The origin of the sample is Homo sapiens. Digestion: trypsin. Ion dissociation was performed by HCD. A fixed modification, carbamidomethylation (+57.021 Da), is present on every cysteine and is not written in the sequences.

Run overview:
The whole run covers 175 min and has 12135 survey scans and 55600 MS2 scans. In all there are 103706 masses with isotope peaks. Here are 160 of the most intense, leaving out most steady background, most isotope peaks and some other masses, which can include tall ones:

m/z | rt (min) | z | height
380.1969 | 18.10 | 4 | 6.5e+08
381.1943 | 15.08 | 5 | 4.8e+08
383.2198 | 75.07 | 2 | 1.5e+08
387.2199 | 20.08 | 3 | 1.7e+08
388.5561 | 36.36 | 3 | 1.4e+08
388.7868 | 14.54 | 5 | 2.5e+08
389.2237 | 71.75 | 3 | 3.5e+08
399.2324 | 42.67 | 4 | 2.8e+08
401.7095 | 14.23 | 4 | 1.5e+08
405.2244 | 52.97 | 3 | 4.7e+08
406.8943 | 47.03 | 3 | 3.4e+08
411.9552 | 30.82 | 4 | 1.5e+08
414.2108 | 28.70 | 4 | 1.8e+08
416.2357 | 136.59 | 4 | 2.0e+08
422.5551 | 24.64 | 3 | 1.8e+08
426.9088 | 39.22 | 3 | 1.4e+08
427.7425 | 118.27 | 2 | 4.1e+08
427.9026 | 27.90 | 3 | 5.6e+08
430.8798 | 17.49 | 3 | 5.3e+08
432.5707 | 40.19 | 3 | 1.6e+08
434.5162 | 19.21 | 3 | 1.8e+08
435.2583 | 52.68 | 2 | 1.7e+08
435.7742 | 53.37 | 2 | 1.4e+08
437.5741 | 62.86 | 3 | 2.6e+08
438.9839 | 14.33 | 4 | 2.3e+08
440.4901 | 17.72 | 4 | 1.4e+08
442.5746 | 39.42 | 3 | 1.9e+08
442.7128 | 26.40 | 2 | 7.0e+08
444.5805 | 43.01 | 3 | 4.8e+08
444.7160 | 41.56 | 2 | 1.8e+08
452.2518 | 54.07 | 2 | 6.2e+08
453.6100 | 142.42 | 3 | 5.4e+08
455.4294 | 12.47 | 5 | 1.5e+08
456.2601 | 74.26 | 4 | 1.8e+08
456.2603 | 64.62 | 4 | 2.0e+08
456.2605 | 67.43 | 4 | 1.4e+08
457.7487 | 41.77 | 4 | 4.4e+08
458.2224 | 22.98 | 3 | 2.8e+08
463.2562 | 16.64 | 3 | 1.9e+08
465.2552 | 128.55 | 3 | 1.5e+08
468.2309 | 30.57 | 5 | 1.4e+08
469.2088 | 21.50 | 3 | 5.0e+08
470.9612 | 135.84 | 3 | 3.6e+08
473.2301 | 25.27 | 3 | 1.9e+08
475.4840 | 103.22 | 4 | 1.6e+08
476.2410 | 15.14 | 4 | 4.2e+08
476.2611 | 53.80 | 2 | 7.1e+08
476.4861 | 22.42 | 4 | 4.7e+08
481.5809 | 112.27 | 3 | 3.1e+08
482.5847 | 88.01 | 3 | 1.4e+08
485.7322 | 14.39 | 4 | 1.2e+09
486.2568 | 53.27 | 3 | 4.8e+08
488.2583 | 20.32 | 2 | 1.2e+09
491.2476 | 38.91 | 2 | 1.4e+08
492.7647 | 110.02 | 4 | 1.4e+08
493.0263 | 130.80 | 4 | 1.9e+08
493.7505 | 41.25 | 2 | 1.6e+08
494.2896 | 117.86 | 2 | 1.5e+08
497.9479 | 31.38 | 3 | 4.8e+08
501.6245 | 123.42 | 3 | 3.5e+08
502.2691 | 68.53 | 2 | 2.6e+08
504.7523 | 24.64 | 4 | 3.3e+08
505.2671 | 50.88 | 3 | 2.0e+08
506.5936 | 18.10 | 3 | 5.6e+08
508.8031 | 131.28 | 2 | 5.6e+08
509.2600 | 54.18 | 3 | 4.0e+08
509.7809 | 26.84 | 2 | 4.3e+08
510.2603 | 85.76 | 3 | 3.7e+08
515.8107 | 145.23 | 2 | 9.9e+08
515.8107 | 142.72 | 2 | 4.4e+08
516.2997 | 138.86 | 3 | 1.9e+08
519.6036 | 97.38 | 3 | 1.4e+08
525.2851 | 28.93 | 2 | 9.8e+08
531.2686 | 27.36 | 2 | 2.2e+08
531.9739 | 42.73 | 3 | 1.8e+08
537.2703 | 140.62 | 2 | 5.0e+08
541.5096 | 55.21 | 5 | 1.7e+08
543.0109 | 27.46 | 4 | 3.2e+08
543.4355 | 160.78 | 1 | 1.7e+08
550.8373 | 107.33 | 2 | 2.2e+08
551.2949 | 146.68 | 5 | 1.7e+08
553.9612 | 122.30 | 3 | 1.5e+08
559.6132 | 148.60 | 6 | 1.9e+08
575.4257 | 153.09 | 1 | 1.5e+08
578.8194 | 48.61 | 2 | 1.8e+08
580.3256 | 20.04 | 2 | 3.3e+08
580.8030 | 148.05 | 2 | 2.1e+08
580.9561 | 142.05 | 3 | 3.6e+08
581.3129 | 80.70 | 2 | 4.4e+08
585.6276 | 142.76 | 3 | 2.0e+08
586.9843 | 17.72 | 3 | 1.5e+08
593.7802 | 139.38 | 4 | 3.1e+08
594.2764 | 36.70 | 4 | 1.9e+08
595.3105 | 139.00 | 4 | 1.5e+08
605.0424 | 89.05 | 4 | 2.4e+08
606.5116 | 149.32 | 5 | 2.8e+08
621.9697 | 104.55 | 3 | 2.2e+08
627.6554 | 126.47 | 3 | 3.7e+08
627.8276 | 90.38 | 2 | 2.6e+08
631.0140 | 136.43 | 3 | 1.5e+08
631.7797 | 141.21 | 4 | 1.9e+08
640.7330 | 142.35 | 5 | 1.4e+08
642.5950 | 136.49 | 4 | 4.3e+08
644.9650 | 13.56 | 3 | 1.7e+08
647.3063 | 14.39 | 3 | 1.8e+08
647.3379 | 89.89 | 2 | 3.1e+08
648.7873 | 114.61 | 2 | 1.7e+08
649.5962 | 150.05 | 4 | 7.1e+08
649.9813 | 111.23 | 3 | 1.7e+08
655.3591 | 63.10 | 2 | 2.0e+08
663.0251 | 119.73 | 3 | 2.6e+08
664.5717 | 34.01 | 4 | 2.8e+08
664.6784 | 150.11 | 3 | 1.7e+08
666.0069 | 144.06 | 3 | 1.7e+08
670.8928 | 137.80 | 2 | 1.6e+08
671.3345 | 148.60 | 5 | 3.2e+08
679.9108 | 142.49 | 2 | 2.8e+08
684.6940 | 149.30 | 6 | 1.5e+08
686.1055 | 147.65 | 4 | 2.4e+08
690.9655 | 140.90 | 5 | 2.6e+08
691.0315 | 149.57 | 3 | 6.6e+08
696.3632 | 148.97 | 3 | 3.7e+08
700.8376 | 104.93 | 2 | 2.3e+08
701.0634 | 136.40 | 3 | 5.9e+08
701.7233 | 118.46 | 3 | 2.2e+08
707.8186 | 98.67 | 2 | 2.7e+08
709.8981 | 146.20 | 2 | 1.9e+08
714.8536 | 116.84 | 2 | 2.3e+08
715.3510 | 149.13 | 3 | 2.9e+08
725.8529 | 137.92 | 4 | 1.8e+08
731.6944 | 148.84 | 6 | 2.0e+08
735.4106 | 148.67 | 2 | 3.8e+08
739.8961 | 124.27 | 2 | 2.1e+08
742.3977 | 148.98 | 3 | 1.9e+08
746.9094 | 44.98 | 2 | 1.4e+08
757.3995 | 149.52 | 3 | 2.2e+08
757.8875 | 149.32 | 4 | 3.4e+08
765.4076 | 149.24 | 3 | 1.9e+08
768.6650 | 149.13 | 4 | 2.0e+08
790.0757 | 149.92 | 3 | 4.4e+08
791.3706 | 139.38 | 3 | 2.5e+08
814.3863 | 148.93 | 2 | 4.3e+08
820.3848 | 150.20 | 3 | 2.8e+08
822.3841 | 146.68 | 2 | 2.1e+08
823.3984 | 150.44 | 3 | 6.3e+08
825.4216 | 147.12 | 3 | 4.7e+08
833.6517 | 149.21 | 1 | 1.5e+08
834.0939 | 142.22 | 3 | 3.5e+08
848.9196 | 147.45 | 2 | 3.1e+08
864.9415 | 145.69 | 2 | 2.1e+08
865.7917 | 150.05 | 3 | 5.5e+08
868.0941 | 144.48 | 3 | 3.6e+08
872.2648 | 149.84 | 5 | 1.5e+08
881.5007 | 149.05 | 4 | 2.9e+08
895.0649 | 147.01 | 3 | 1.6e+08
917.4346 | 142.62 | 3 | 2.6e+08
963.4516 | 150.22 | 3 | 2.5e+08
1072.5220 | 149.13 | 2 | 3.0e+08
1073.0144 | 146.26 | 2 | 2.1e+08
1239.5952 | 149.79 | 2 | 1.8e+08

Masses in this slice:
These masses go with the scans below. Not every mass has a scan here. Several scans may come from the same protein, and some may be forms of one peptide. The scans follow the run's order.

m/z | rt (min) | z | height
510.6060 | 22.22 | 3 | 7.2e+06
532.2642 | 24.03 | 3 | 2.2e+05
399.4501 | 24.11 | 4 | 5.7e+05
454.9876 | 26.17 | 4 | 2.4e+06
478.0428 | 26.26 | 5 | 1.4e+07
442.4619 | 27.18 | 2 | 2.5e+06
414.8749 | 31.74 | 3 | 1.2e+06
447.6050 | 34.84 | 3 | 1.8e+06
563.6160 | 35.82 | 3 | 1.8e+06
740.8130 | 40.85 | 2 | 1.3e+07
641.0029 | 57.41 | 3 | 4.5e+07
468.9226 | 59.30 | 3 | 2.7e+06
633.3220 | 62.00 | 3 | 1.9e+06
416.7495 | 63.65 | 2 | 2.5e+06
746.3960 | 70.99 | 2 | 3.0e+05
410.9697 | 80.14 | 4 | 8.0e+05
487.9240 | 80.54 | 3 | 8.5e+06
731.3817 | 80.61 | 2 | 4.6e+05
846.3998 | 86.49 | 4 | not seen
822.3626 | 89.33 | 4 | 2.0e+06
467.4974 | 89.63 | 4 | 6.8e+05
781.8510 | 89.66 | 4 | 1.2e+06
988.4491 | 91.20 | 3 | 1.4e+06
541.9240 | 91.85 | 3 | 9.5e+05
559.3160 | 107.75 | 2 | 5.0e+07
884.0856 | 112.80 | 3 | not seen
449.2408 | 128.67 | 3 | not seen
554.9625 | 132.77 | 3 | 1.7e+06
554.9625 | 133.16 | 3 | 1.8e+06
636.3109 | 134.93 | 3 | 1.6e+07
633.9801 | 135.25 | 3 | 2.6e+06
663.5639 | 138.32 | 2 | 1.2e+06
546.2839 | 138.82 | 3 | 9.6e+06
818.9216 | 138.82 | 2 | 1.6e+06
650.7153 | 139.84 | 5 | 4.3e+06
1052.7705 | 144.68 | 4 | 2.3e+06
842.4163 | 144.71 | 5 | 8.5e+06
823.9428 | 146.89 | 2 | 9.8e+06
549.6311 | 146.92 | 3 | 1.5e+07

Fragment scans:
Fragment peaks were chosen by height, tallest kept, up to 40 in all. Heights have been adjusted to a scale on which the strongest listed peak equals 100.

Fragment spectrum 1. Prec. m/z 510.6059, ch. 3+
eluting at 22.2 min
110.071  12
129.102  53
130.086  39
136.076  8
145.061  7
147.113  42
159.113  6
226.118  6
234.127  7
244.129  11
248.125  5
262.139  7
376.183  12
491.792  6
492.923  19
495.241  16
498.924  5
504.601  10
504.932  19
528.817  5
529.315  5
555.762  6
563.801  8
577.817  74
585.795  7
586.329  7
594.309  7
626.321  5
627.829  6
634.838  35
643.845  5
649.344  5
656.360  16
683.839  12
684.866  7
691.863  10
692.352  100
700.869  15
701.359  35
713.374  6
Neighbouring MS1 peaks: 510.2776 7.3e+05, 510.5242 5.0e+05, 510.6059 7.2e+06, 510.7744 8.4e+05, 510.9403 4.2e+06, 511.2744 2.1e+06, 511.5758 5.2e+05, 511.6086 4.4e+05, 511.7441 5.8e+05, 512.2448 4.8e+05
Likeliest peptide: SGVVRVRVEGDNDK
Est. probability: 99%
Source protein: RNA-binding protein FXR2 (FXR2, P51116)
Peak labels: 129.102 y1-H2O, 130.086 y1-NH3, 145.061 b2, 147.113 y1, 226.118 b3-H2O, 244.129 b3, 262.139 y2, 376.183 y3, 491.792 b9²⁺, 504.601 precursor-H2O³⁺, 504.932 precursor-NH3³⁺, 577.817 b11²⁺, 585.795 y10-NH3²⁺, 594.309 y10²⁺, 626.321 b12-NH3²⁺, 634.838 b12²⁺, 643.845 y11²⁺, 683.839 b13-NH3²⁺, 684.866 y12-NH3²⁺, 692.352 b13²⁺, 713.374 y13-NH3²⁺

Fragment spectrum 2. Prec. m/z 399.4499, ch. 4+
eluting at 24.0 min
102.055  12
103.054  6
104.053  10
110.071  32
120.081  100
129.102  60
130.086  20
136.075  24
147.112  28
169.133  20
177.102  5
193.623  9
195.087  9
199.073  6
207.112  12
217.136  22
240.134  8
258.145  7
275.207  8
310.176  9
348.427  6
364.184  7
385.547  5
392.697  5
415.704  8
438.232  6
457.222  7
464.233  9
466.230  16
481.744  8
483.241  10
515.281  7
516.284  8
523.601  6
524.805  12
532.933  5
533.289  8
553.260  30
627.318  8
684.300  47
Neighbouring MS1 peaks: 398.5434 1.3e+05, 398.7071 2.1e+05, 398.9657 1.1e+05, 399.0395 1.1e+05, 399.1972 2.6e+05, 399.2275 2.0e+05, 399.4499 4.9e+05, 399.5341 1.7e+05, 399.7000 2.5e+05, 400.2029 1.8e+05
Likeliest peptide: FGHGRFQTMEEKK
Est. probability: 99%
Source protein: Large ribosomal subunit protein uL3 (RPL3, P39023)
Peak labels: 102.055 imm(E), 104.053 imm(M), 110.071 imm(H), 120.081 imm(F), 129.102 y1-H2O, 130.086 y1-NH3, 147.112 y1, 177.102 a2, 193.623 y3-H2O²⁺, 195.087 internal GH, 258.145 y4-H2O²⁺, 275.207 y2, 348.427 y11⁴⁺, 415.704 b7²⁺, 457.222 b8-H2O²⁺, 464.233 y11³⁺, 466.230 b8²⁺, 483.241 y12³⁺, 515.281 y4-H2O, 533.289 y4, 627.318 y10²⁺

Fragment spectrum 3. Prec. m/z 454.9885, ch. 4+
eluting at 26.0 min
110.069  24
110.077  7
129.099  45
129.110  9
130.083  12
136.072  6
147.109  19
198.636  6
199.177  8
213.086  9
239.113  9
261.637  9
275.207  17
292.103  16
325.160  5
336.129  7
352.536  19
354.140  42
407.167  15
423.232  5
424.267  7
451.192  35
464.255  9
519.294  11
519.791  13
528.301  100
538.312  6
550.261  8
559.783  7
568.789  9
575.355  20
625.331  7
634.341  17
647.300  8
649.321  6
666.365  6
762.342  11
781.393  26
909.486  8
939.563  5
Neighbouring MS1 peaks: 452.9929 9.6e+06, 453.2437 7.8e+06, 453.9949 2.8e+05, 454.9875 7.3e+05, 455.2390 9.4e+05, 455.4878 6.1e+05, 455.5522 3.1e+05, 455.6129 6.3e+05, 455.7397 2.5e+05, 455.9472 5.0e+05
Likeliest peptide: HTDPVPDPRAVNQDKK
Est. probability: 90%
Source protein: Sarcoplasmic/endoplasmic reticulum calcium ATPase 2 (ATP2A2, P16615)
Peak labels: 213.086 internal DP, 239.113 b2, 275.207 y2, 336.129 b3-H2O, 352.536 y9³⁺, 354.140 b3, 423.232 y11³⁺, 424.267 internal PRAV, 451.192 b4, 519.294 y9-H2O²⁺, 519.791 y9-NH3²⁺, 528.301 y9²⁺, 538.312 internal PRAVN, 550.261 b5, 625.331 y11-H2O²⁺, 634.341 y11²⁺, 666.365 internal PRAVNQ, 762.342 b7

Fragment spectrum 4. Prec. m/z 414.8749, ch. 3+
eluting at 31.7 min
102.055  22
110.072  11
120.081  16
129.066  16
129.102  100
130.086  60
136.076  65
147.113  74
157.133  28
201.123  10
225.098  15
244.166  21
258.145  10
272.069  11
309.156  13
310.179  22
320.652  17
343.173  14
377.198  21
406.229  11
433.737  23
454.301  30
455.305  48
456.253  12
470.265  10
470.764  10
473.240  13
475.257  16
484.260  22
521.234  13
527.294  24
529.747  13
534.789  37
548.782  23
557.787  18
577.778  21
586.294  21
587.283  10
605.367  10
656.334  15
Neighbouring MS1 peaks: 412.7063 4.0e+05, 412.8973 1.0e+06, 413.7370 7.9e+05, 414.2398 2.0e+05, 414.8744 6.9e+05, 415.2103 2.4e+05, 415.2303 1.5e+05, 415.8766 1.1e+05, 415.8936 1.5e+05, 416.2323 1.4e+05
Likeliest peptide: ALRADENYYK
Est. probability: 99%
Source protein: Tyrosine-protein kinase SYK (SYK, P43405)
Peak labels: 102.055 imm(E), 129.102 y1-H2O, 130.086 y1-NH3, 136.076 imm(Y), 147.113 y1, 157.133 a2, 310.179 y2, 343.173 internal RAD, 473.240 y3, 521.234 y8-NH3²⁺, 527.294 b5, 529.747 y8²⁺, 577.778 y9-NH3²⁺, 586.294 y9²⁺, 587.283 y4, 656.334 b6

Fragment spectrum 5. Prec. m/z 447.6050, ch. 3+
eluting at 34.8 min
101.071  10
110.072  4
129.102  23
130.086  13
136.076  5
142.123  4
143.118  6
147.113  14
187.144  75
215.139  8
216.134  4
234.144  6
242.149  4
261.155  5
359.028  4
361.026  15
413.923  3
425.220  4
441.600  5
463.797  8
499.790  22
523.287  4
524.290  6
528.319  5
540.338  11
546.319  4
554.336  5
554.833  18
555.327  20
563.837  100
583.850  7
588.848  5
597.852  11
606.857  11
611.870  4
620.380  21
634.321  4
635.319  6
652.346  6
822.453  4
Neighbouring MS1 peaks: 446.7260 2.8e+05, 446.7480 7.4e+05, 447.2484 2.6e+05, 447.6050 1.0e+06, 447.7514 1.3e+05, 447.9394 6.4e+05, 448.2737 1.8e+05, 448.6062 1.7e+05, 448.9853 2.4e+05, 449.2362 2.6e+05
Likeliest peptide: TIAEGRRIPISK
Est. probability: 99%
Source protein: Signal recognition particle 19 kDa protein (SRP19, P09132)
Peak labels: 129.102 y1-H2O, 130.086 y1-NH3, 147.113 y1, 187.144 a2, 215.139 b2, 216.134 y2-H2O, 234.144 y2, 413.923 y11³⁺, 441.600 precursor-H2O³⁺, 463.797 y8²⁺, 528.319 y9²⁺, 540.338 y5-NH3, 554.336 b10²⁺, 554.833 y10-H2O²⁺, 555.327 y10-NH3²⁺, 563.837 y10²⁺, 588.848 b11-H2O²⁺, 597.852 b11²⁺, 611.870 y11-NH3²⁺, 620.380 y11²⁺

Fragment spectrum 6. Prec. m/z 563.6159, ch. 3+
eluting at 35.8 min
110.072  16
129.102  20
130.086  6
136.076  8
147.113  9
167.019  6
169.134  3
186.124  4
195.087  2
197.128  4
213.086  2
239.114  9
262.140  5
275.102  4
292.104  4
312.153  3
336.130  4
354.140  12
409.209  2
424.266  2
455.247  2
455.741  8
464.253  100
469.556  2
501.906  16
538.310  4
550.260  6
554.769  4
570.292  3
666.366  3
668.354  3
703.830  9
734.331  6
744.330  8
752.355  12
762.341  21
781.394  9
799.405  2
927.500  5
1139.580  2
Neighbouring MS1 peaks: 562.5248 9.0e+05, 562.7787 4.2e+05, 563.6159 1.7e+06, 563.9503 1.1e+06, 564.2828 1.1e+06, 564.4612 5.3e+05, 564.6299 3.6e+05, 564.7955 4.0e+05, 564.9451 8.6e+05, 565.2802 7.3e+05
Compared with scan 3, the neutral mass is about 128.10 Da lighter. Shared peaks include scan 3's b2, b3, b5 and b7. Shifted by that mass, divided by the ion's charge: that scan's y2 to 147.113 (y1 here), y9²⁺ to 464.253 (y8²⁺ here), y11²⁺ to 570.292 (y10²⁺ here).
Likeliest peptide: HTDPVPDPRAVNQDK
Est. probability: 90%
Source protein: Sarcoplasmic/endoplasmic reticulum calcium ATPase 2 (ATP2A2, P16615)
Peak labels: 110.072 imm(H), 129.102 y1-H2O, 130.086 y1-NH3, 147.113 y1, 169.134 internal PV-CO, 197.128 internal PV, 213.086 internal DP, 239.114 b2, 262.140 y2, 312.153 internal DPV, 336.130 b3-H2O, 354.140 b3, 409.209 internal DPVP, 424.266 internal PRAV, 455.247 y8-H2O²⁺, 455.741 y8-NH3²⁺, 464.253 y8²⁺, 538.310 internal PRAVN, 550.260 b5, 570.292 y10²⁺, 666.366 internal PRAVNQ, 668.354 y12²⁺, 744.330 b7-H2O, 762.341 b7, 927.500 y8, 1139.580 y10

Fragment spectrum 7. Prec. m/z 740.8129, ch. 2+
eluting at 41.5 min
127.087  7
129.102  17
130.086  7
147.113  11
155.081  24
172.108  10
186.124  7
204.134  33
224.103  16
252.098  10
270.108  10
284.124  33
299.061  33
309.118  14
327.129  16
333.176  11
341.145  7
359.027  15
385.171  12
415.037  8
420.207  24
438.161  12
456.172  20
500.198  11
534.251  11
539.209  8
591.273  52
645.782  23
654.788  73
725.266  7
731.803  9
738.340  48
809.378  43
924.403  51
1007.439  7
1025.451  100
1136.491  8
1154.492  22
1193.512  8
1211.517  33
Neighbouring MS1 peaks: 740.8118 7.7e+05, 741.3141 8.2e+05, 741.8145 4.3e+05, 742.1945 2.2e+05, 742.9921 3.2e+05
Likeliest peptide: DGPGETDAFGNSEGK
Est. probability: 99%
Source protein: Glutaminase kidney isoform, mitochondrial (GLS, O94925)
Peak labels: 127.087 internal GP-CO, 129.102 y1-H2O, 130.086 y1-NH3, 147.113 y1, 155.081 internal GP, 186.124 y2-H2O, 204.134 y2, 252.098 b3-H2O, 270.108 b3, 284.124 internal PGE, 309.118 b4-H2O, 327.129 b4, 333.176 y3, 341.145 internal GPGE, 385.171 internal PGET, 420.207 y4, 438.161 b5-H2O, 456.172 b5, 500.198 internal PGETD, 534.251 y5, 539.209 b6-H2O, 591.273 y6, 645.782 y13-H2O²⁺, 654.788 y13²⁺, 725.266 b8-H2O, 731.803 precursor-H2O²⁺, 738.340 y7, 809.378 y8, 924.403 y9, 1007.439 y10-H2O, 1025.451 y10, 1136.491 y11-H2O, 1154.492 y11, 1193.512 y12-H2O, 1211.517 y12

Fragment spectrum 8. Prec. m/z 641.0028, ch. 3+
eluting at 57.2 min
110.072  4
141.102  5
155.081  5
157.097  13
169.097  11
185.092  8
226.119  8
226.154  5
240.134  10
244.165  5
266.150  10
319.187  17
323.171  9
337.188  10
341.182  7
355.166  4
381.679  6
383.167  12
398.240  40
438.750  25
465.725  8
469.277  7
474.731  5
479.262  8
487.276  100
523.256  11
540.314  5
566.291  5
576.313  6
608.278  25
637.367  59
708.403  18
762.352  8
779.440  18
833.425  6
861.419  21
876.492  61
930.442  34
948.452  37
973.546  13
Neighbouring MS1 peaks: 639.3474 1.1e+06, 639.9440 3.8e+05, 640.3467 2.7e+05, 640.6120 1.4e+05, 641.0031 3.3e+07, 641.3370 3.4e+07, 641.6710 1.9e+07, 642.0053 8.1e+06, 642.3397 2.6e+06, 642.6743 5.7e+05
Likeliest peptide: GSTHPQPGVSPPAAPAAPGPK
Est. probability: 99%
Source protein: Glutaminase kidney isoform, mitochondrial (GLS, O94925)
Peak labels: 110.072 imm(H), 141.102 internal PA-CO, 155.081 internal PG, 157.097 internal GV, 169.097 internal PA, 185.092 internal SP, 226.119 internal PQ, 226.154 y2-H2O, 240.134 internal PAA, 244.165 y2, 266.150 internal PPA, 319.187 y7²⁺, 323.171 internal PQP, 337.188 internal PPAA, 341.182 internal PGVS, 381.679 b8²⁺, 383.167 b4, 398.240 y4, 438.750 y10²⁺, 465.725 b10-H2O²⁺, 469.277 y5, 474.731 b10²⁺, 479.262 internal PQPGV, 487.276 y11²⁺, 523.256 b11²⁺, 540.314 y6, 566.291 internal PQPGVS, 608.278 b6, 637.367 y7, 708.403 y8, 762.352 b8, 779.440 y9, 833.425 a9, 861.419 b9, 876.492 y10, 930.442 b10-H2O, 948.452 b10, 973.546 y11

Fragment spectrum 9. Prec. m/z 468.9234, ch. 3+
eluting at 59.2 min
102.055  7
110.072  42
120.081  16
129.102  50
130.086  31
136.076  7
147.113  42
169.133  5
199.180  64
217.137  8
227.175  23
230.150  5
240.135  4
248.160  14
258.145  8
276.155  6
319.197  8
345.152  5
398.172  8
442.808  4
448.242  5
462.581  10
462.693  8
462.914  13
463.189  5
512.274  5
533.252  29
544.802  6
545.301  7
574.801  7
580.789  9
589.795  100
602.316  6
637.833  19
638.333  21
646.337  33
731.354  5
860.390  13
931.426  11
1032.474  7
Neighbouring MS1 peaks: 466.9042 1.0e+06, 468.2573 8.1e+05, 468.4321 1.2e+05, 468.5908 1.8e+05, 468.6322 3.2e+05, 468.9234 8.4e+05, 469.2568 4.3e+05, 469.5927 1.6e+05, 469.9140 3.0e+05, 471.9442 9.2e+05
Likeliest peptide: LLLMSRNEEATK
Est. probability: 99%
Source protein: RNA-binding protein FXR2 (FXR2, P51116)
Peak labels: 102.055 imm(E), 129.102 y1-H2O, 130.086 y1-NH3, 147.113 y1, 199.180 a2, 227.175 b2, 230.150 y2-H2O, 248.160 y2, 319.197 y3, 448.242 y4, 462.914 precursor-H2O³⁺, 533.252 y9²⁺, 580.789 y10-H2O²⁺, 589.795 y10²⁺, 646.337 y11²⁺

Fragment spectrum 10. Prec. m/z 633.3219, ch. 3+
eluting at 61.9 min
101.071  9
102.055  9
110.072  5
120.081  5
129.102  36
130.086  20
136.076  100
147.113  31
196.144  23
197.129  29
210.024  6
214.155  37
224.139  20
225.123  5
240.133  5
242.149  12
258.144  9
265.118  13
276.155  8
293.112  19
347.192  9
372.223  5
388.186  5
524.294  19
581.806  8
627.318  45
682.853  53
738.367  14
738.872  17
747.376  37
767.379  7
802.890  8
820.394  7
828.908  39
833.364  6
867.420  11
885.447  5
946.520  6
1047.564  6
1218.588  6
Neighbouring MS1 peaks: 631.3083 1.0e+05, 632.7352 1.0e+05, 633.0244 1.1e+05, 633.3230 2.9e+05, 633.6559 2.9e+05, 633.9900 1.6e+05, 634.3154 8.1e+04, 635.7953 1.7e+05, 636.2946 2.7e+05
Likeliest peptide: QLYETTDTTTRLQAEK
Est. probability: 99%
Source protein: Exportin-7 (XPO7, Q9UIA9)
Peak labels: 101.071 a1, 102.055 imm(E), 129.102 y1-H2O, 130.086 y1-NH3, 136.076 imm(Y), 147.113 y1, 214.155 a2, 224.139 b2-H2O, 225.123 b2-NH3, 242.149 b2, 258.144 y2-H2O, 265.118 internal YE-CO, 276.155 y2, 293.112 internal YE, 347.192 y3, 388.186 b3-NH3, 524.294 y9²⁺, 581.806 y10²⁺, 627.318 precursor-H2O³⁺, 682.853 y12²⁺, 738.367 y13-H2O²⁺, 738.872 y13-H2O²⁺+i, 747.376 y13²⁺, 767.379 b13-H2O²⁺, 802.890 b14-H2O²⁺, 820.394 y14-NH3²⁺, 828.908 y14²⁺, 833.364 b7-H2O, 867.420 b15-H2O²⁺, 885.447 y15²⁺

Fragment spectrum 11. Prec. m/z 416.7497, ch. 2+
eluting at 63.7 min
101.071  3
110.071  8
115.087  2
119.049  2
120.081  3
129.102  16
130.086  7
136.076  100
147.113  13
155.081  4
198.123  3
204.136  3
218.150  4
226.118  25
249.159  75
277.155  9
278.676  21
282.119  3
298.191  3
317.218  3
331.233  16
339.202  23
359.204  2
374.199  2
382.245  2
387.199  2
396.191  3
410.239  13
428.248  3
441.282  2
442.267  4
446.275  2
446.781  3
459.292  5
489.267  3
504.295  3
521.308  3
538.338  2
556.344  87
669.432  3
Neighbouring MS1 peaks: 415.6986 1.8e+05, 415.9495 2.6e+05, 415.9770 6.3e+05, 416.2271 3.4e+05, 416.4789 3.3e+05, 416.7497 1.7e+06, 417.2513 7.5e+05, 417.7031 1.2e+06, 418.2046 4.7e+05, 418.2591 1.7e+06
Likeliest peptide: YIPQLAK
Est. probability: 85%
Competing matches: YLPQLAK, 15%
These differ only by I and L, which have the same mass.
Source protein: Glutaminase kidney isoform, mitochondrial (GLS, O94925) (or a close relative)
Peak labels, taking the likeliest candidate: 101.071 imm(Q), 129.102 y1-H2O, 130.086 y1-NH3, 136.076 imm(Y), 147.113 y1, 198.123 internal PQ-CO, 218.150 y2, 226.118 internal PQ, 249.159 a2, 277.155 b2, 278.676 y5²⁺, 331.233 y3, 339.202 internal IPQ, 410.239 internal PQLA, 441.282 y4-H2O, 442.267 y4-NH3, 459.292 y4, 556.344 y5, 669.432 y6

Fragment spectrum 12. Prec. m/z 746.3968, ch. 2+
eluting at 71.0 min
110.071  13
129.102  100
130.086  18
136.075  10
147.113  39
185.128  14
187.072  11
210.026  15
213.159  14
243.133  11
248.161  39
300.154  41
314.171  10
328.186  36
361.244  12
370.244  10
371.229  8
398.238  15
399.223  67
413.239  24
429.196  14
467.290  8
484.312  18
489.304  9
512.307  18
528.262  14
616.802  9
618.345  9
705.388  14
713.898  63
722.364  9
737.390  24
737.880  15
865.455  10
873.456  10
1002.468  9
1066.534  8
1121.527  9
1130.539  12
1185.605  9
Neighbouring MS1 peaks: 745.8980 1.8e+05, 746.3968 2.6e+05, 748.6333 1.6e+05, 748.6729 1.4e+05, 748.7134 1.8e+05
Likeliest peptide: KLQNM(+15.99)LEEQLTK at M+1
Est. probability: 99%
Source protein: GRIP1-associated protein 1 (GRIPAP1, Q4V328)
Peak labels: 129.102 y1-H2O, 130.086 y1-NH3, 147.113 y1, 248.161 y2, 361.244 y3, 370.244 b3, 489.304 y4, 616.802 y10-NH3²⁺, 618.345 y5, 713.898 precursor-CH4SO²⁺, 737.390 precursor-NH3²⁺, 873.456 b7, 1130.539 b9, 1185.605 y10-CH4SO

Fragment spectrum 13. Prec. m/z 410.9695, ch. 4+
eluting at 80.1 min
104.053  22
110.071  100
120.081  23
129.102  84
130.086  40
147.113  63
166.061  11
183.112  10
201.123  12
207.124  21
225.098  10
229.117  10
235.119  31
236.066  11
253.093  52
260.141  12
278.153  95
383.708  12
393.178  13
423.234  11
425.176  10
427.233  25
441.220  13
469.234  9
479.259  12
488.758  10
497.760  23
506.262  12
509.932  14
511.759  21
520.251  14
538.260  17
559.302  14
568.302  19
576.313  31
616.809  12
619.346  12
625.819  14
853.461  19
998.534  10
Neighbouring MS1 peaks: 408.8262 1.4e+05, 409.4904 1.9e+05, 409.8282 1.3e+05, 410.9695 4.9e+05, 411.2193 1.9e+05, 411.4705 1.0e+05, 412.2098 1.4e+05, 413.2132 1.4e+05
Likeliest peptide: IDHTAIHPHLLDMK
Est. probability: 99%
Source protein: DENN domain-containing protein 5A (DENND5A, Q6IQ26)
Peak labels: 104.053 imm(M), 110.071 imm(H), 129.102 y1-H2O, 130.086 y1-NH3, 147.113 y1, 201.123 a2, 207.124 internal HP-CO, 225.098 internal DH-CO, 229.117 b2, 235.119 internal HP, 253.093 internal DH, 260.141 y2-H2O, 278.153 y2, 393.178 y3, 423.234 internal HTAI, 425.176 internal DHTA, 427.233 y7²⁺, 479.259 internal HLLD, 506.262 y4, 509.932 y13³⁺, 511.759 b9²⁺, 520.251 b5-H2O, 538.260 b5, 559.302 b10-H2O²⁺, 568.302 b10²⁺, 576.313 internal PHLLD, 619.346 y5, 853.461 y7

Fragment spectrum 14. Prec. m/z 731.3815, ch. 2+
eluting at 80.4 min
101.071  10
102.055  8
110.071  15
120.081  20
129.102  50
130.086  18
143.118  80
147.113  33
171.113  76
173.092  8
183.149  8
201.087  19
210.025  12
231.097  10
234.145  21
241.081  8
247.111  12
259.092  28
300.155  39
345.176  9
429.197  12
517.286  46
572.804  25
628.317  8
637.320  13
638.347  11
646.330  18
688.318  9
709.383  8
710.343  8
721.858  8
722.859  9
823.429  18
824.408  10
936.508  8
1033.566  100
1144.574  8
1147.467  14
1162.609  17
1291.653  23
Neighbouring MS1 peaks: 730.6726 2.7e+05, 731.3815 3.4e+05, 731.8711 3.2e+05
Likeliest peptide: AVEEPLNAFKESK
Est. probability: 99%
Source protein: Leukocyte surface antigen CD47 (CD47, Q08722)
Peak labels: 102.055 imm(E), 120.081 imm(F), 129.102 y1-H2O, 130.086 y1-NH3, 143.118 a2, 147.113 y1, 171.113 b2, 231.097 internal EE-CO, 234.145 y2, 241.081 internal EE-H2O, 259.092 internal EE, 300.155 b3, 345.176 y3-H2O, 429.197 b4, 517.286 y9²⁺, 572.804 y10-H2O²⁺, 637.320 y11-H2O²⁺, 638.347 y5, 646.330 y11²⁺, 709.383 y6, 823.429 y7, 824.408 b8, 936.508 y8, 1033.566 y9, 1162.609 y10, 1291.653 y11

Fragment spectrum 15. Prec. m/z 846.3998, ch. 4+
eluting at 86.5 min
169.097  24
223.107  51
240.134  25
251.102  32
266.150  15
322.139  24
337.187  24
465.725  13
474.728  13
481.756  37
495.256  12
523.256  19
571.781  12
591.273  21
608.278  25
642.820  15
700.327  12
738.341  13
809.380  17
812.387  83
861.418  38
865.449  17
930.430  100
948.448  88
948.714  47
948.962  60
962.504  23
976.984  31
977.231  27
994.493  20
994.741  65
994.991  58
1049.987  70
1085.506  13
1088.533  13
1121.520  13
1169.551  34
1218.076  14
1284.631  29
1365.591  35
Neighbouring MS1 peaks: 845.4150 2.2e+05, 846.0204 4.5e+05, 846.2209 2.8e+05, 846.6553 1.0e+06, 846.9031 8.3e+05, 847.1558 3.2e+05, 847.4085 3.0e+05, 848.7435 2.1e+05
Against scan 8, this peptide measures about 1461.58 Da heavier. Recurring here: scan 8's b6, b9, b10, b10²⁺ and b11²⁺. Shifted by that mass, divided by the ion's charge: scan 8's y7²⁺ to 1049.987 (y22²⁺ here), y10²⁺ to 1169.551 (y25²⁺ here), y11²⁺ to 1218.076 (y26²⁺ here).
Likeliest peptide: GSTHPQPGVSPPAAPAAPGPKDGPGETDAFGNSEGK
Est. probability: 90%
Source protein: Glutaminase kidney isoform, mitochondrial (GLS, O94925)
Peak labels: 169.097 internal PA, 240.134 internal PAA, 266.150 internal PPA, 337.187 internal PPAA, 465.725 b10-H2O²⁺, 474.728 b10²⁺, 495.256 internal PGPKD, 523.256 b11²⁺, 571.781 b12²⁺, 591.273 y6, 608.278 b6, 642.820 b14²⁺, 700.327 y22³⁺, 738.341 y7, 809.380 y8, 812.387 y26³⁺, 861.418 b9, 930.430 y19²⁺, 948.448 b10, 1049.987 y22²⁺, 1085.506 y23²⁺, 1169.551 y25²⁺, 1218.076 y26²⁺, 1284.631 b14, 1365.591 y14

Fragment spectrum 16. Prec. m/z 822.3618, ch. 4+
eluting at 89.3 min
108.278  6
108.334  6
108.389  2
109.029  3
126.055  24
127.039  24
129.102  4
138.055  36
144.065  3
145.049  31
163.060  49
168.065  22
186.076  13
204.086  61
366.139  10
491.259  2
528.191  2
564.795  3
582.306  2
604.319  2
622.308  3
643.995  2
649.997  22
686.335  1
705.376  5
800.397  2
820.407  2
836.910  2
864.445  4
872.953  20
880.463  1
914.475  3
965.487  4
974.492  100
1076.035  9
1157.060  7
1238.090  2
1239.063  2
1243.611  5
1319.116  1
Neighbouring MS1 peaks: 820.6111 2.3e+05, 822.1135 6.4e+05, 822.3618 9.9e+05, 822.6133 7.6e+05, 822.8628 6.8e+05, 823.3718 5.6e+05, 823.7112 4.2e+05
Likeliest peptide: FKGRDIYTFDGALN(+1540.53)K at M+1
Est. probability: 90%
Source protein: Leukocyte surface antigen CD47 (CD47, Q08722)
Peak labels: 129.102 y1-H2O, 138.055 oxonium HexNAc fragment, 144.065 oxonium HexNAc fragment, 168.065 oxonium HexNAc-2H2O, 186.076 oxonium HexNAc-H2O, 204.086 oxonium HexNAc, 366.139 oxonium HexHexNAc, 491.259 b8²⁺, 528.191 oxonium Hex2HexNAc, 564.795 b9²⁺, 582.306 Y0³⁺, 604.319 b5, 622.308 b10²⁺, 649.997 Y1³⁺, 686.335 b12²⁺, 872.953 Y0²⁺, 880.463 b7, 974.492 Y1²⁺, 1076.035 Y2²⁺, 1157.060 Y3²⁺, 1238.090 Y4²⁺, 1243.611 b10, 1319.116 Y5²⁺

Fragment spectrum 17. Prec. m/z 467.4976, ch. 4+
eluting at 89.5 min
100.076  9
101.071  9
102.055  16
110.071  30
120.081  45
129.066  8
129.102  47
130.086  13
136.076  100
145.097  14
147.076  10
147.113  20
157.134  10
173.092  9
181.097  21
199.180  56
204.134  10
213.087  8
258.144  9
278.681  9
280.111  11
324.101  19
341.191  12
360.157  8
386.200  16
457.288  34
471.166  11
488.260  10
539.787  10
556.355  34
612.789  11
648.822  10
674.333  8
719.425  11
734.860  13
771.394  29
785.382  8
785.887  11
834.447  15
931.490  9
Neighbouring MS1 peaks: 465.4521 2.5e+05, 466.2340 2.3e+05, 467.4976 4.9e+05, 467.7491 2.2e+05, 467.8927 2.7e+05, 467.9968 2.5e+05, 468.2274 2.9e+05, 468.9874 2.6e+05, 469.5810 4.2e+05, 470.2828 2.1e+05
Likeliest peptide: LIATTAHEKMPWFHGK
Est. probability: 99%
Source protein: Tyrosine-protein kinase SYK (SYK, P43405)
Peak labels: 102.055 imm(E), 110.071 imm(H), 120.081 imm(F), 129.102 y1-H2O, 130.086 y1-NH3, 147.113 y1, 199.180 a2, 204.134 y2, 341.191 y3, 386.200 y6²⁺, 488.260 y4, 539.787 b10-H2O²⁺, 648.822 y10²⁺, 674.333 y5, 734.860 y12²⁺, 771.394 y6, 785.382 y13²⁺, 785.887 y13²⁺+i

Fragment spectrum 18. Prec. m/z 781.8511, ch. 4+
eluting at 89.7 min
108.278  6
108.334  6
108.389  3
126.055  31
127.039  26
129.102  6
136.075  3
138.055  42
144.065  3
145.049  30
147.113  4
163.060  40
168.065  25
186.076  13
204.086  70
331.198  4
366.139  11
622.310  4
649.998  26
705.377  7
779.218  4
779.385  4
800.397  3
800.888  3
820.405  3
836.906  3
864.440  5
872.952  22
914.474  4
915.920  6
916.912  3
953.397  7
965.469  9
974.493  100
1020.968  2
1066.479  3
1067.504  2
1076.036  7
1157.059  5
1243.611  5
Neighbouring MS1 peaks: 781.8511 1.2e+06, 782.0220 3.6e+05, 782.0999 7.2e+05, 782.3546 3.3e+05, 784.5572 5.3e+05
Likeliest peptide: no reliable match

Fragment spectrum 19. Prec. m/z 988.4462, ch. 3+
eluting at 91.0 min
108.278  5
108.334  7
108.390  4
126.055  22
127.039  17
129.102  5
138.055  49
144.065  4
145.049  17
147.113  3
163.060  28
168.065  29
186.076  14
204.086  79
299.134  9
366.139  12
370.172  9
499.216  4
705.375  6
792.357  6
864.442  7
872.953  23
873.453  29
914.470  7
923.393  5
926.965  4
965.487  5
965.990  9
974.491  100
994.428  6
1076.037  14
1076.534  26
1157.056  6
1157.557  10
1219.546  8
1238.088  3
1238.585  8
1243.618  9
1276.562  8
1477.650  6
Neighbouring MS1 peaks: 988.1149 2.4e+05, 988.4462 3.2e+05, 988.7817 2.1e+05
Likeliest peptide: no confident match

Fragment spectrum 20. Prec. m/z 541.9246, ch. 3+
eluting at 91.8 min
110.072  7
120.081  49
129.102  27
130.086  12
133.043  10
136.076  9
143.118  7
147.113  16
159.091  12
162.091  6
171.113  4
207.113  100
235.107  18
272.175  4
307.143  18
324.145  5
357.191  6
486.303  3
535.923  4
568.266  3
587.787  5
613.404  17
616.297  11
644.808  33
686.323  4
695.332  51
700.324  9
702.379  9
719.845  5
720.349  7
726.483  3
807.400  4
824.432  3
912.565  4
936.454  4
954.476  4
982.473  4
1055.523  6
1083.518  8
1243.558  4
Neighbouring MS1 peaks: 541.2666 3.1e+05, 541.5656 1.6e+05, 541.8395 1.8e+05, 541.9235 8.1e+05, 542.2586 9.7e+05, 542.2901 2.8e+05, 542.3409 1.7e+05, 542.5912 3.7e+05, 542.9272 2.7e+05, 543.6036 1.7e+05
Likeliest peptide: SFTGGGYRLGSSFCK
Est. probability: 99%
Source protein: UBX domain-containing protein 2B (UBXN2B, Q14CS0)
Peak labels: 120.081 imm(F), 129.102 y1-H2O, 130.086 y1-NH3, 133.043 imm(C(cam)), 136.076 imm(Y), 143.118 internal LG-CO, 147.113 y1, 171.113 internal LG, 207.113 a2, 235.107 b2, 307.143 y2, 535.923 precursor-H2O³⁺, 587.787 y10²⁺, 616.297 y11²⁺, 644.808 y12²⁺, 686.323 y13-H2O²⁺, 695.332 y13²⁺, 954.476 y8, 1055.523 a11, 1083.518 b11

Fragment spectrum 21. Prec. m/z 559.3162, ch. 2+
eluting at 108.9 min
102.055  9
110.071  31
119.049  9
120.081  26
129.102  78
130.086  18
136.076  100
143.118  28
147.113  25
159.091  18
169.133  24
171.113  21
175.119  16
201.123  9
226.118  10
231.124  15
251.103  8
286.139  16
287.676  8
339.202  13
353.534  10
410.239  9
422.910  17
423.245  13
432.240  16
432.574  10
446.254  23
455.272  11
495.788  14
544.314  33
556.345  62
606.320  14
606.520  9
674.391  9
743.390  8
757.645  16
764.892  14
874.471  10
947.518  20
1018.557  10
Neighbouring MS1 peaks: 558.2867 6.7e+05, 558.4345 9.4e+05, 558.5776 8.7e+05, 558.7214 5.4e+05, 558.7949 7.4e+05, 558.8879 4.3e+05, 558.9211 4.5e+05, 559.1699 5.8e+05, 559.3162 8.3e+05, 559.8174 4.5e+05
Likeliest peptide: VADYIPQLAK
Est. probability: 99%
Source protein: Glutaminase kidney isoform, mitochondrial (GLS, O94925)
Peak labels: 129.102 y1-H2O, 130.086 y1-NH3, 136.076 imm(Y), 143.118 a2, 147.113 y1, 171.113 b2, 201.123 y2-NH3, 286.139 b3, 339.202 internal IPQ, 410.239 internal PQLA, 556.345 y5, 947.518 y8, 1018.557 y9

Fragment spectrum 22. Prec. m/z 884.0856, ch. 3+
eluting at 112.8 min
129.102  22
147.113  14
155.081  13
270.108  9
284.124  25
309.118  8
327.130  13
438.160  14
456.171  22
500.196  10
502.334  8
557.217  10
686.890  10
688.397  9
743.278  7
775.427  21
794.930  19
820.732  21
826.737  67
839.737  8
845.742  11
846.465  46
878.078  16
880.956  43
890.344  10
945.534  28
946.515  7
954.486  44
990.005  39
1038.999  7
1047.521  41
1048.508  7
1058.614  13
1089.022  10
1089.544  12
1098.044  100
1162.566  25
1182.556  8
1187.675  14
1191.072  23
Against scan 7, this peptide measures about 1169.62 Da heavier. The peaks in common include scan 7's b3, b4, b5 and y1.
Likeliest peptide: DGPGETDAFGN(+0.98)SEGKELVASGENKIK
Est. probability: 98%
Source protein: Glutaminase kidney isoform, mitochondrial (GLS, O94925)
Peak labels: 129.102 y1-H2O, 147.113 y1, 155.081 internal GP, 270.108 b3, 284.124 internal PGE, 309.118 b4-H2O, 327.130 b4, 438.160 b5-H2O, 456.171 b5, 500.196 internal PGETD, 502.334 y4, 557.217 b6, 686.890 y13²⁺, 688.397 y6, 743.278 b8, 775.427 y7, 794.930 y15²⁺, 826.737 y24³⁺, 845.742 y25³⁺, 846.465 y8, 878.078 precursor-H2O³⁺, 880.956 y17²⁺, 890.344 b9, 945.534 y9, 954.486 y18²⁺, 990.005 y19²⁺, 1038.999 y20-NH3²⁺, 1047.521 y20²⁺, 1058.614 y10, 1098.044 y21²⁺, 1162.566 y22²⁺, 1182.556 y23-NH3²⁺, 1187.675 y11, 1191.072 y23²⁺

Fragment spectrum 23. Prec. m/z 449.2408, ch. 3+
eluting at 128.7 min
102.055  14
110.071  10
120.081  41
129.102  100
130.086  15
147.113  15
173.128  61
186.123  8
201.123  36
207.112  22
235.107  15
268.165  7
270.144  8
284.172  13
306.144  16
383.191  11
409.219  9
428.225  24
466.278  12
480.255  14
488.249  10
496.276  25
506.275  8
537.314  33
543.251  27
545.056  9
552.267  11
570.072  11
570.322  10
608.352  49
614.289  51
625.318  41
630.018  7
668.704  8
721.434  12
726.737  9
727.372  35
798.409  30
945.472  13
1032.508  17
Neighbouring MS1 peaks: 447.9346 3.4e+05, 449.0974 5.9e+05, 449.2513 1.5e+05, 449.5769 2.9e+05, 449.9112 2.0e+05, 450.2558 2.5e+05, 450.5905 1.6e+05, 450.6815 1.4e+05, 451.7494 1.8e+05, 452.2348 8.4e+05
Likeliest peptide: LSLSFALADGSHK
Est. probability: 99%
Source protein: 2',5'-phosphodiesterase 12 (PDE12, Q6L8Q7)
Peak labels: 110.071 imm(H), 120.081 imm(F), 129.102 y1-H2O, 130.086 y1-NH3, 147.113 y1, 173.128 a2, 201.123 b2, 207.112 internal SF-CO, 235.107 internal SF, 284.172 y2, 306.144 internal SFA, 428.225 y4, 543.251 y5, 614.289 y6, 727.372 y7, 798.409 y8, 945.472 y9, 1032.508 y10

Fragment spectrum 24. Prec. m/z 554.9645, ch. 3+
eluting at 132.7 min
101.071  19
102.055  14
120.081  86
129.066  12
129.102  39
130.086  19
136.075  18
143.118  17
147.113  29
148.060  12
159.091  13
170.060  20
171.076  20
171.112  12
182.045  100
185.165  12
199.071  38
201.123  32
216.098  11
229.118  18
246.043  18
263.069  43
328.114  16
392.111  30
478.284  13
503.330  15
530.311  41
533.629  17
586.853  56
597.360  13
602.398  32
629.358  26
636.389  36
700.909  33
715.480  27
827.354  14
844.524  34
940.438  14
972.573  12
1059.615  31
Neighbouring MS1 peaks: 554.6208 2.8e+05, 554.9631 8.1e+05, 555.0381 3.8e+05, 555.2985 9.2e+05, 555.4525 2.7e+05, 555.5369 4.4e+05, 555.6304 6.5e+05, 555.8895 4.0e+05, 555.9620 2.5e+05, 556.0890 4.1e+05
Likeliest peptide: DM(+15.99)EVLSQEIVRLSK
Est. probability: 99%
Source protein: GRIP1-associated protein 1 (GRIPAP1, Q4V328)
Peak labels: 101.071 imm(Q), 102.055 imm(E), 129.102 y1-H2O, 130.086 y1-NH3, 147.113 y1, 199.071 b2-CH4SO, 201.123 internal LS, 216.098 internal SQ, 229.118 internal EV, 263.069 b2, 328.114 b3-CH4SO, 392.111 b3, 478.284 y8-NH3²⁺, 503.330 y4, 530.311 y9²⁺, 533.629 precursor-CH4SO³⁺, 586.853 y10²⁺, 602.398 y5, 636.389 y11²⁺, 700.909 y12²⁺, 715.480 y6, 844.524 y7, 972.573 y8, 1059.615 y9

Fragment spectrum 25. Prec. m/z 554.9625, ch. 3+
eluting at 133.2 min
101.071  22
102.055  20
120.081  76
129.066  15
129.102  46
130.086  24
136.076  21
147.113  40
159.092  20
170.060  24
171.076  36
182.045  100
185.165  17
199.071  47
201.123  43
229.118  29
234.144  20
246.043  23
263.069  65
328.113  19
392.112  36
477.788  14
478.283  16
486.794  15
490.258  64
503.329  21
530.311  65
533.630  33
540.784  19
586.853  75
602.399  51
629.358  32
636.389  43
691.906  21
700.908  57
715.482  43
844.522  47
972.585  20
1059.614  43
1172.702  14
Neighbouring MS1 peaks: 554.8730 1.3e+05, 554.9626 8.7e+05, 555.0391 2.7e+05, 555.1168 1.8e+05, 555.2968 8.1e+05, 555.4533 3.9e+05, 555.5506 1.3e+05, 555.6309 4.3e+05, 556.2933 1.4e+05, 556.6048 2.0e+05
Same precursor as scan 24. The peaks in common include scan 24's y6, y7, y8, y9, y9²⁺, y10²⁺, y11²⁺ and y12²⁺.
Likeliest peptide: DM(+15.99)EVLSQEIVRLSK
Est. probability: 99%
Source protein: GRIP1-associated protein 1 (GRIPAP1, Q4V328)
Peak labels: 101.071 imm(Q), 102.055 imm(E), 129.102 y1-H2O, 130.086 y1-NH3, 147.113 y1, 199.071 b2-CH4SO, 201.123 internal LS, 229.118 internal EV, 234.144 y2, 263.069 b2, 328.113 b3-CH4SO, 392.112 b3, 477.788 y8-H2O²⁺, 478.283 y8-NH3²⁺, 486.794 y8²⁺, 503.329 y4, 530.311 y9²⁺, 533.630 precursor-CH4SO³⁺, 586.853 y10²⁺, 602.399 y5, 636.389 y11²⁺, 691.906 y12-H2O²⁺, 700.908 y12²⁺, 715.482 y6, 844.522 y7, 972.585 y8, 1059.614 y9, 1172.702 y10

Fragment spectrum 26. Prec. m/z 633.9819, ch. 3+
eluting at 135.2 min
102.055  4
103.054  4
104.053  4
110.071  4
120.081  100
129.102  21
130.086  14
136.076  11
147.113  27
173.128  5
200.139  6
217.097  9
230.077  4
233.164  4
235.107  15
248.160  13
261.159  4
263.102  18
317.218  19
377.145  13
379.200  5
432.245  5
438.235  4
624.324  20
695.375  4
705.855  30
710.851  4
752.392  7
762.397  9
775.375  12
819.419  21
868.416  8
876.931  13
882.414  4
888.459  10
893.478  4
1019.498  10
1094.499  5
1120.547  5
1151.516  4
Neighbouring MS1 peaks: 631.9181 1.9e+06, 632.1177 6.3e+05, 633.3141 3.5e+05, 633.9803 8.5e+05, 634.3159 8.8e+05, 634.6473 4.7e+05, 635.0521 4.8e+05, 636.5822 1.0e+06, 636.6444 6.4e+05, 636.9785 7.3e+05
Likeliest peptide: FDNLYGCRESLIDGIK
Est. probability: 99%
Source protein: Adenosylhomocysteinase (AHCY, P23526)
Peak labels: 102.055 imm(E), 120.081 imm(F), 129.102 y1-H2O, 130.086 y1-NH3, 136.076 imm(Y), 147.113 y1, 230.077 internal DN, 235.107 a2, 263.102 b2, 317.218 y3, 377.145 b3, 432.245 y4, 624.324 y11²⁺, 705.855 y12²⁺, 762.397 y13²⁺, 819.419 y14²⁺, 868.416 b15-H2O²⁺, 876.931 y15²⁺

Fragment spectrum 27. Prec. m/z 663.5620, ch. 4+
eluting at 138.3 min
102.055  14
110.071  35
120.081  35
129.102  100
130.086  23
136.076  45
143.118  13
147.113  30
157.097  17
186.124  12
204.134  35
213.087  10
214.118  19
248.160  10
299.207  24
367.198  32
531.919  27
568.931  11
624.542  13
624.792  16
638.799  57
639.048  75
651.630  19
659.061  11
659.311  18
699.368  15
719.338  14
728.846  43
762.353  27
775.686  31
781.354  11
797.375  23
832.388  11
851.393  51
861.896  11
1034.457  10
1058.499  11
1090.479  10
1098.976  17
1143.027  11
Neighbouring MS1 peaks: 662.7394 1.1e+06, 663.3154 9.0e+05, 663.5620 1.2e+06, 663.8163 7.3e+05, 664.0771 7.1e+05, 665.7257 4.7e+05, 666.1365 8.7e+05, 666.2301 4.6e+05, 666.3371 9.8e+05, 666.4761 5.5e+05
Likeliest peptide: FSPDLWGVSVCTVDGQRHSTGDTK at M+2
Est. probability: 55%
Competing matches: another sequence or form, 45%
Source protein: Glutaminase kidney isoform, mitochondrial (GLS, O94925), if the peptide is right
Peak labels: 110.071 imm(H), 120.081 imm(F), 129.102 y1-H2O, 130.086 y1-NH3, 147.113 y1, 248.160 y2, 781.354 y14²⁺

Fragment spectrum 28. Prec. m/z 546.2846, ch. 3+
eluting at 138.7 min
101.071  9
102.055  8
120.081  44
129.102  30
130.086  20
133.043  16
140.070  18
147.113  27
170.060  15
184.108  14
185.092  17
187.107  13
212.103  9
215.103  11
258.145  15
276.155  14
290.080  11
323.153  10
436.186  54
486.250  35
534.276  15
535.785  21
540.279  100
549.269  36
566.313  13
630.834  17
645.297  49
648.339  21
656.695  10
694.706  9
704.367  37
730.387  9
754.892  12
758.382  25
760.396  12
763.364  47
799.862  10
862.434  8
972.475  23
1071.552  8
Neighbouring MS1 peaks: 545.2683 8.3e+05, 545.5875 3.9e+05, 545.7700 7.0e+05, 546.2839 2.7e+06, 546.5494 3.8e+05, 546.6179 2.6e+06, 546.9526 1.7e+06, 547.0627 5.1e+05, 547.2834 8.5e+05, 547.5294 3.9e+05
Likeliest peptide: QTFERLVDVICEK
Est. probability: 99%
Source protein: Ras-related protein Rab-3A (RAB3A, P20336)
Peak labels: 101.071 a1, 102.055 imm(E), 120.081 imm(F), 129.102 y1-H2O, 130.086 y1-NH3, 133.043 imm(C(cam)), 147.113 y1, 187.107 internal VD-CO, 212.103 b2-H2O, 215.103 internal VD, 258.145 y2-H2O, 276.155 y2, 290.080 internal CE, 323.153 b5-NH3²⁺, 436.186 y3, 486.250 b8-H2O²⁺, 535.785 b9-H2O²⁺, 540.279 precursor-H2O³⁺, 549.269 y4, 566.313 y9²⁺, 630.834 y10²⁺, 645.297 b5-NH3, 648.339 y5, 704.367 y11²⁺, 754.892 y12²⁺, 758.382 b6-NH3, 763.364 y6, 862.434 y7, 972.475 b8-NH3, 1071.552 b9-NH3

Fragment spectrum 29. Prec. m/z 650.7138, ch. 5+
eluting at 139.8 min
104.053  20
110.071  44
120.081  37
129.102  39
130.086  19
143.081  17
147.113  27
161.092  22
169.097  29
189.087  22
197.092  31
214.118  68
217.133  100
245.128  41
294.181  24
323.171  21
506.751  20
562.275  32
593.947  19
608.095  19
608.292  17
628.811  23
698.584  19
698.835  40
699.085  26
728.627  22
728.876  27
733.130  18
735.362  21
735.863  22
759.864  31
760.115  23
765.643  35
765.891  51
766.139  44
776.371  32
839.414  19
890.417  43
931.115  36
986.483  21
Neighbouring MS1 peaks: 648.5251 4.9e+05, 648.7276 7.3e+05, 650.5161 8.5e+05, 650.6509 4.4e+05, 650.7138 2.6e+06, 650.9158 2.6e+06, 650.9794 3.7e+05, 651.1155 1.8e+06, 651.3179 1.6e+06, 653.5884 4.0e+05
Likeliest peptide: VNPFPKDRWNNTPMDEALHFGHHDVFK at M+1
Est. probability: 50%
Competing matches: VNPFPKDRWN(+0.98)NTPMDEALHFGHHDVFK, 20%; VNPFPKDRWNN(+0.98)TPMDEALHFGHHDVFK, 15%
The extra dalton could be deamidation or an isotope peak.
Source protein: Glutaminase kidney isoform, mitochondrial (GLS, O94925)
Peak labels, taking the likeliest candidate: 104.053 imm(M), 110.071 imm(H), 120.081 imm(F), 129.102 y1-H2O, 130.086 y1-NH3, 147.113 y1, 197.092 b2-NH3, 214.118 b2, 217.133 internal PF-CO, 245.128 internal PF, 294.181 y2, 323.171 y5²⁺, 562.275 y9²⁺, 593.947 y15³⁺, 735.362 b12²⁺, 735.863 b12²⁺+i, 776.371 y13²⁺, 839.414 y7, 890.417 y15²⁺, 931.115 y23³⁺, 986.483 y8

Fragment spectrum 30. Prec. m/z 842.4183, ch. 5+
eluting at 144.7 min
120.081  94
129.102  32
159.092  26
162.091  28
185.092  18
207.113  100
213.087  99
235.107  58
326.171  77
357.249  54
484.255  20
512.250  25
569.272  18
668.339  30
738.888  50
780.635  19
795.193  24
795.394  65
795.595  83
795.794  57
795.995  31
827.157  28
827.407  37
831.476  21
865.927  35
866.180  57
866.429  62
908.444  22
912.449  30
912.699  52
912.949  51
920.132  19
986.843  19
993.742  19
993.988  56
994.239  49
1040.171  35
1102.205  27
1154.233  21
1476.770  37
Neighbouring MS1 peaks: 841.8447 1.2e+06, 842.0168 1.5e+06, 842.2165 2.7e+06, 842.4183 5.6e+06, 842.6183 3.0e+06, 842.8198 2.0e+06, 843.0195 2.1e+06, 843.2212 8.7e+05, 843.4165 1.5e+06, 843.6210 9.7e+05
Likeliest peptide: FSPDLWGVSVCTVDGQRHSTGDTKVPFCLQSCVKPLK at M+2
Est. probability: 90%
Source protein: Glutaminase kidney isoform, mitochondrial (GLS, O94925)
Peak labels: 120.081 imm(F), 129.102 y1-H2O, 159.092 imm(W), 207.113 a2, 235.107 b2, 326.171 internal PDL, 357.249 y3, 512.250 internal PDLW, 569.272 internal PDLWG, 668.339 internal PDLWGV, 738.888 y12²⁺, 795.193 y35⁵⁺, 795.394 y35⁵⁺+i, 795.595 y35⁵⁺+2i, 795.794 y35⁵⁺+3i, 831.476 y7, 920.132 y24³⁺, 986.843 y26³⁺, 1040.171 y27³⁺, 1102.205 y29³⁺, 1154.233 y31³⁺, 1476.770 y12

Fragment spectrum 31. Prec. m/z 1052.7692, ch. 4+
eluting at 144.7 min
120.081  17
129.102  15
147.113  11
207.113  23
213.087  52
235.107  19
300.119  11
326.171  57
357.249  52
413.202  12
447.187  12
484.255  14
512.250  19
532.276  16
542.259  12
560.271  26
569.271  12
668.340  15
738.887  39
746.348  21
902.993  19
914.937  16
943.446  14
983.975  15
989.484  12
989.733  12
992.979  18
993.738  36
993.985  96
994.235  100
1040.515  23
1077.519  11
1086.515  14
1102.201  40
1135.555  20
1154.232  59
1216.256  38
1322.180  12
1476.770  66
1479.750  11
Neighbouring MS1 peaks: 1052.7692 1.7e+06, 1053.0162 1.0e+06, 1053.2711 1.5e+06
Likeliest peptide: FSPDLWGVSVCTVDGQRHSTGDTKVPFCLQSCVKPLK at M+2
Est. probability: 90%
Source protein: Glutaminase kidney isoform, mitochondrial (GLS, O94925)
Peak labels: 120.081 imm(F), 129.102 y1-H2O, 147.113 y1, 207.113 a2, 213.087 internal PD, 235.107 b2, 300.119 internal SPD, 326.171 internal PDL, 357.249 y3, 413.202 internal SPDL, 447.187 b4, 512.250 internal PDLW, 532.276 a5, 542.259 b5-H2O, 560.271 b5, 569.271 internal PDLWG, 668.340 internal PDLWGV, 738.887 y12²⁺, 746.348 b6, 902.993 y15²⁺, 993.738 y35⁴⁺, 993.985 y35⁴⁺+i, 994.235 y35⁴⁺+2i, 1102.201 y29³⁺, 1154.232 y31³⁺, 1216.256 y32³⁺, 1322.180 y23²⁺, 1476.770 y12, 1479.750 y26²⁺

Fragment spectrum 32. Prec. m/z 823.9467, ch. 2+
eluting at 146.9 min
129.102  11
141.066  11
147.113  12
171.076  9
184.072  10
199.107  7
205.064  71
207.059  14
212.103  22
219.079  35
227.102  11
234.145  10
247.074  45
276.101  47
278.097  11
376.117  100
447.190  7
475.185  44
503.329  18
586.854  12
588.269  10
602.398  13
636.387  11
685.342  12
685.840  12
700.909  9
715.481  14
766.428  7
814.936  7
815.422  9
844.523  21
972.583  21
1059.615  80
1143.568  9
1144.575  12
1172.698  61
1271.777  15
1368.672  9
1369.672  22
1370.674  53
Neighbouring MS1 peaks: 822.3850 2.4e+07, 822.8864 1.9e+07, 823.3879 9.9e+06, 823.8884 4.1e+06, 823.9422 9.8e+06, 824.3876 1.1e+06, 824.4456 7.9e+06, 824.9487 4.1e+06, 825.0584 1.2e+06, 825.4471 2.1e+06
Against scan 25, the neutral mass is about 15.99 Da lighter. Recurring here: scan 25's y6, y7, y8, y9, y10, y10²⁺, y11²⁺ and y12²⁺. Shifted by that mass: that scan's b3 to 376.117.
Likeliest peptide: DMEVLSQEIVRLSK
Est. probability: 90%
Source protein: GRIP1-associated protein 1 (GRIPAP1, Q4V328)
Peak labels: 129.102 y1-H2O, 147.113 y1, 219.079 a2, 234.145 y2, 247.074 b2, 376.117 b3, 447.190 a4, 475.185 b4, 503.329 y4, 586.854 y10²⁺, 588.269 b5, 602.398 y5, 636.387 y11²⁺, 700.909 y12²⁺, 715.481 y6, 766.428 y13²⁺, 814.936 precursor-H2O²⁺, 815.422 precursor-NH3²⁺, 844.523 y7, 972.583 y8, 1059.615 y9, 1172.698 y10, 1271.777 y11

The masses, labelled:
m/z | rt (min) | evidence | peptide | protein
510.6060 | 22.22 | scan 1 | SGVVRVRVEGDNDK | FXR2
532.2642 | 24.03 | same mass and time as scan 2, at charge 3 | FGHGRFQTMEEKK | RPL3
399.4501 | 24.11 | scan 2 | FGHGRFQTMEEKK | RPL3
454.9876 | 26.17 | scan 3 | HTDPVPDPRAVNQDKK | ATP2A2
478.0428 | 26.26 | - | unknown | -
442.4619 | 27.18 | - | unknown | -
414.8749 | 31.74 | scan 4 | ALRADENYYK | SYK
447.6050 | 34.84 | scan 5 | TIAEGRRIPISK | SRP19
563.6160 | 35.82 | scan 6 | HTDPVPDPRAVNQDK | ATP2A2
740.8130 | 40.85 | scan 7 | DGPGETDAFGNSEGK | GLS
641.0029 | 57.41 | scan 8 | GSTHPQPGVSPPAAPAAPGPK | GLS
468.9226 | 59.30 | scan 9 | LLLMSRNEEATK | FXR2
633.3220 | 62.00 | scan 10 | QLYETTDTTTRLQAEK | XPO7
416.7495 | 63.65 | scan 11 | YIPQLAK | GLS (or a close relative)
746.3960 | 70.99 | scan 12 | KLQNM(+15.99)LEEQLTK at M+1 | GRIPAP1
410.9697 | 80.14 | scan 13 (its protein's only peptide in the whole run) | IDHTAIHPHLLDMK | DENND5A (rests on one peptide)
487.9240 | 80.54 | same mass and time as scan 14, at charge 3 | AVEEPLNAFKESK | CD47
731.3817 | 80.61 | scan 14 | AVEEPLNAFKESK | CD47
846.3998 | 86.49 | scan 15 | GSTHPQPGVSPPAAPAAPGPKDGPGETDAFGNSEGK | GLS
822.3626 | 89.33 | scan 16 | FKGRDIYTFDGALN(+1540.53)K at M+1 | CD47
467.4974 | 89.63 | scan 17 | LIATTAHEKMPWFHGK | SYK
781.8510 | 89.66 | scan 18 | unknown | -
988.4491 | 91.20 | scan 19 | unknown | -
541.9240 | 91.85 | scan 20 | SFTGGGYRLGSSFCK | UBXN2B
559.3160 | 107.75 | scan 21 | VADYIPQLAK | GLS
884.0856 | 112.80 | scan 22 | DGPGETDAFGN(+0.98)SEGKELVASGENKIK | GLS
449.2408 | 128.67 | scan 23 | LSLSFALADGSHK | PDE12
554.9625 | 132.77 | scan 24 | DM(+15.99)EVLSQEIVRLSK | GRIPAP1
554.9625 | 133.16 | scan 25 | DM(+15.99)EVLSQEIVRLSK | GRIPAP1
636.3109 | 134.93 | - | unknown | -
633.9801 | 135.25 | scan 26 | FDNLYGCRESLIDGIK | AHCY
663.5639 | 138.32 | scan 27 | FSPDLWGVSVCTVDGQRHSTGDTK at M+2 (uncertain) | GLS, if the peptide is right
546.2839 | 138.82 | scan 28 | QTFERLVDVICEK | RAB3A
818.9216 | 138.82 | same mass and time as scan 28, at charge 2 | QTFERLVDVICEK | RAB3A
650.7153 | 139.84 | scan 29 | VNPFPKDRWNNTPMDEALHFGHHDVFK at M+1 (uncertain) | GLS
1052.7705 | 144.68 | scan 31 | FSPDLWGVSVCTVDGQRHSTGDTKVPFCLQSCVKPLK at M+2 | GLS
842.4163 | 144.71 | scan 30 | FSPDLWGVSVCTVDGQRHSTGDTKVPFCLQSCVKPLK at M+2 | GLS
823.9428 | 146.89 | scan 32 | DMEVLSQEIVRLSK | GRIPAP1
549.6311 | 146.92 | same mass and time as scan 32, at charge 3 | DMEVLSQEIVRLSK | GRIPAP1

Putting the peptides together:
- Scans 1 and 9: 2 peptides of RNA-binding protein FXR2 (FXR2, P51116). These scans cover residues 206-217 and 321-334 of its 673 residues.
- Scans 3 and 6: 2 peptides of Sarcoplasmic/endoplasmic reticulum calcium ATPase 2 (ATP2A2, P16615). These scans cover residues 190-205 of its 1042 residues.
- Scans 4 and 17: 2 peptides of Tyrosine-protein kinase SYK (SYK, P43405). These scans cover residues 157-172 and 518-527 of its 635 residues.
- Scans 7, 8, 11, 15, 21, 22, 29, 30 and 31: 8 peptides of Glutaminase kidney isoform, mitochondrial (GLS, O94925). These scans cover residues 86-132, 246-292 and 611-637 of its 669 residues. 1 of the peptides could also come from a close relative. Scan 27 may belong here too.
- Scans 12, 24, 25 and 32: 2 peptides of GRIP1-associated protein 1 (GRIPAP1, Q4V328). These scans cover residues 794-805 and 812-825 of its 841 residues.
- Scans 14 and 16: 2 peptides of Leukocyte surface antigen CD47 (CD47, Q08722). These scans cover residues 60-74 and 305-317 of its 323 residues.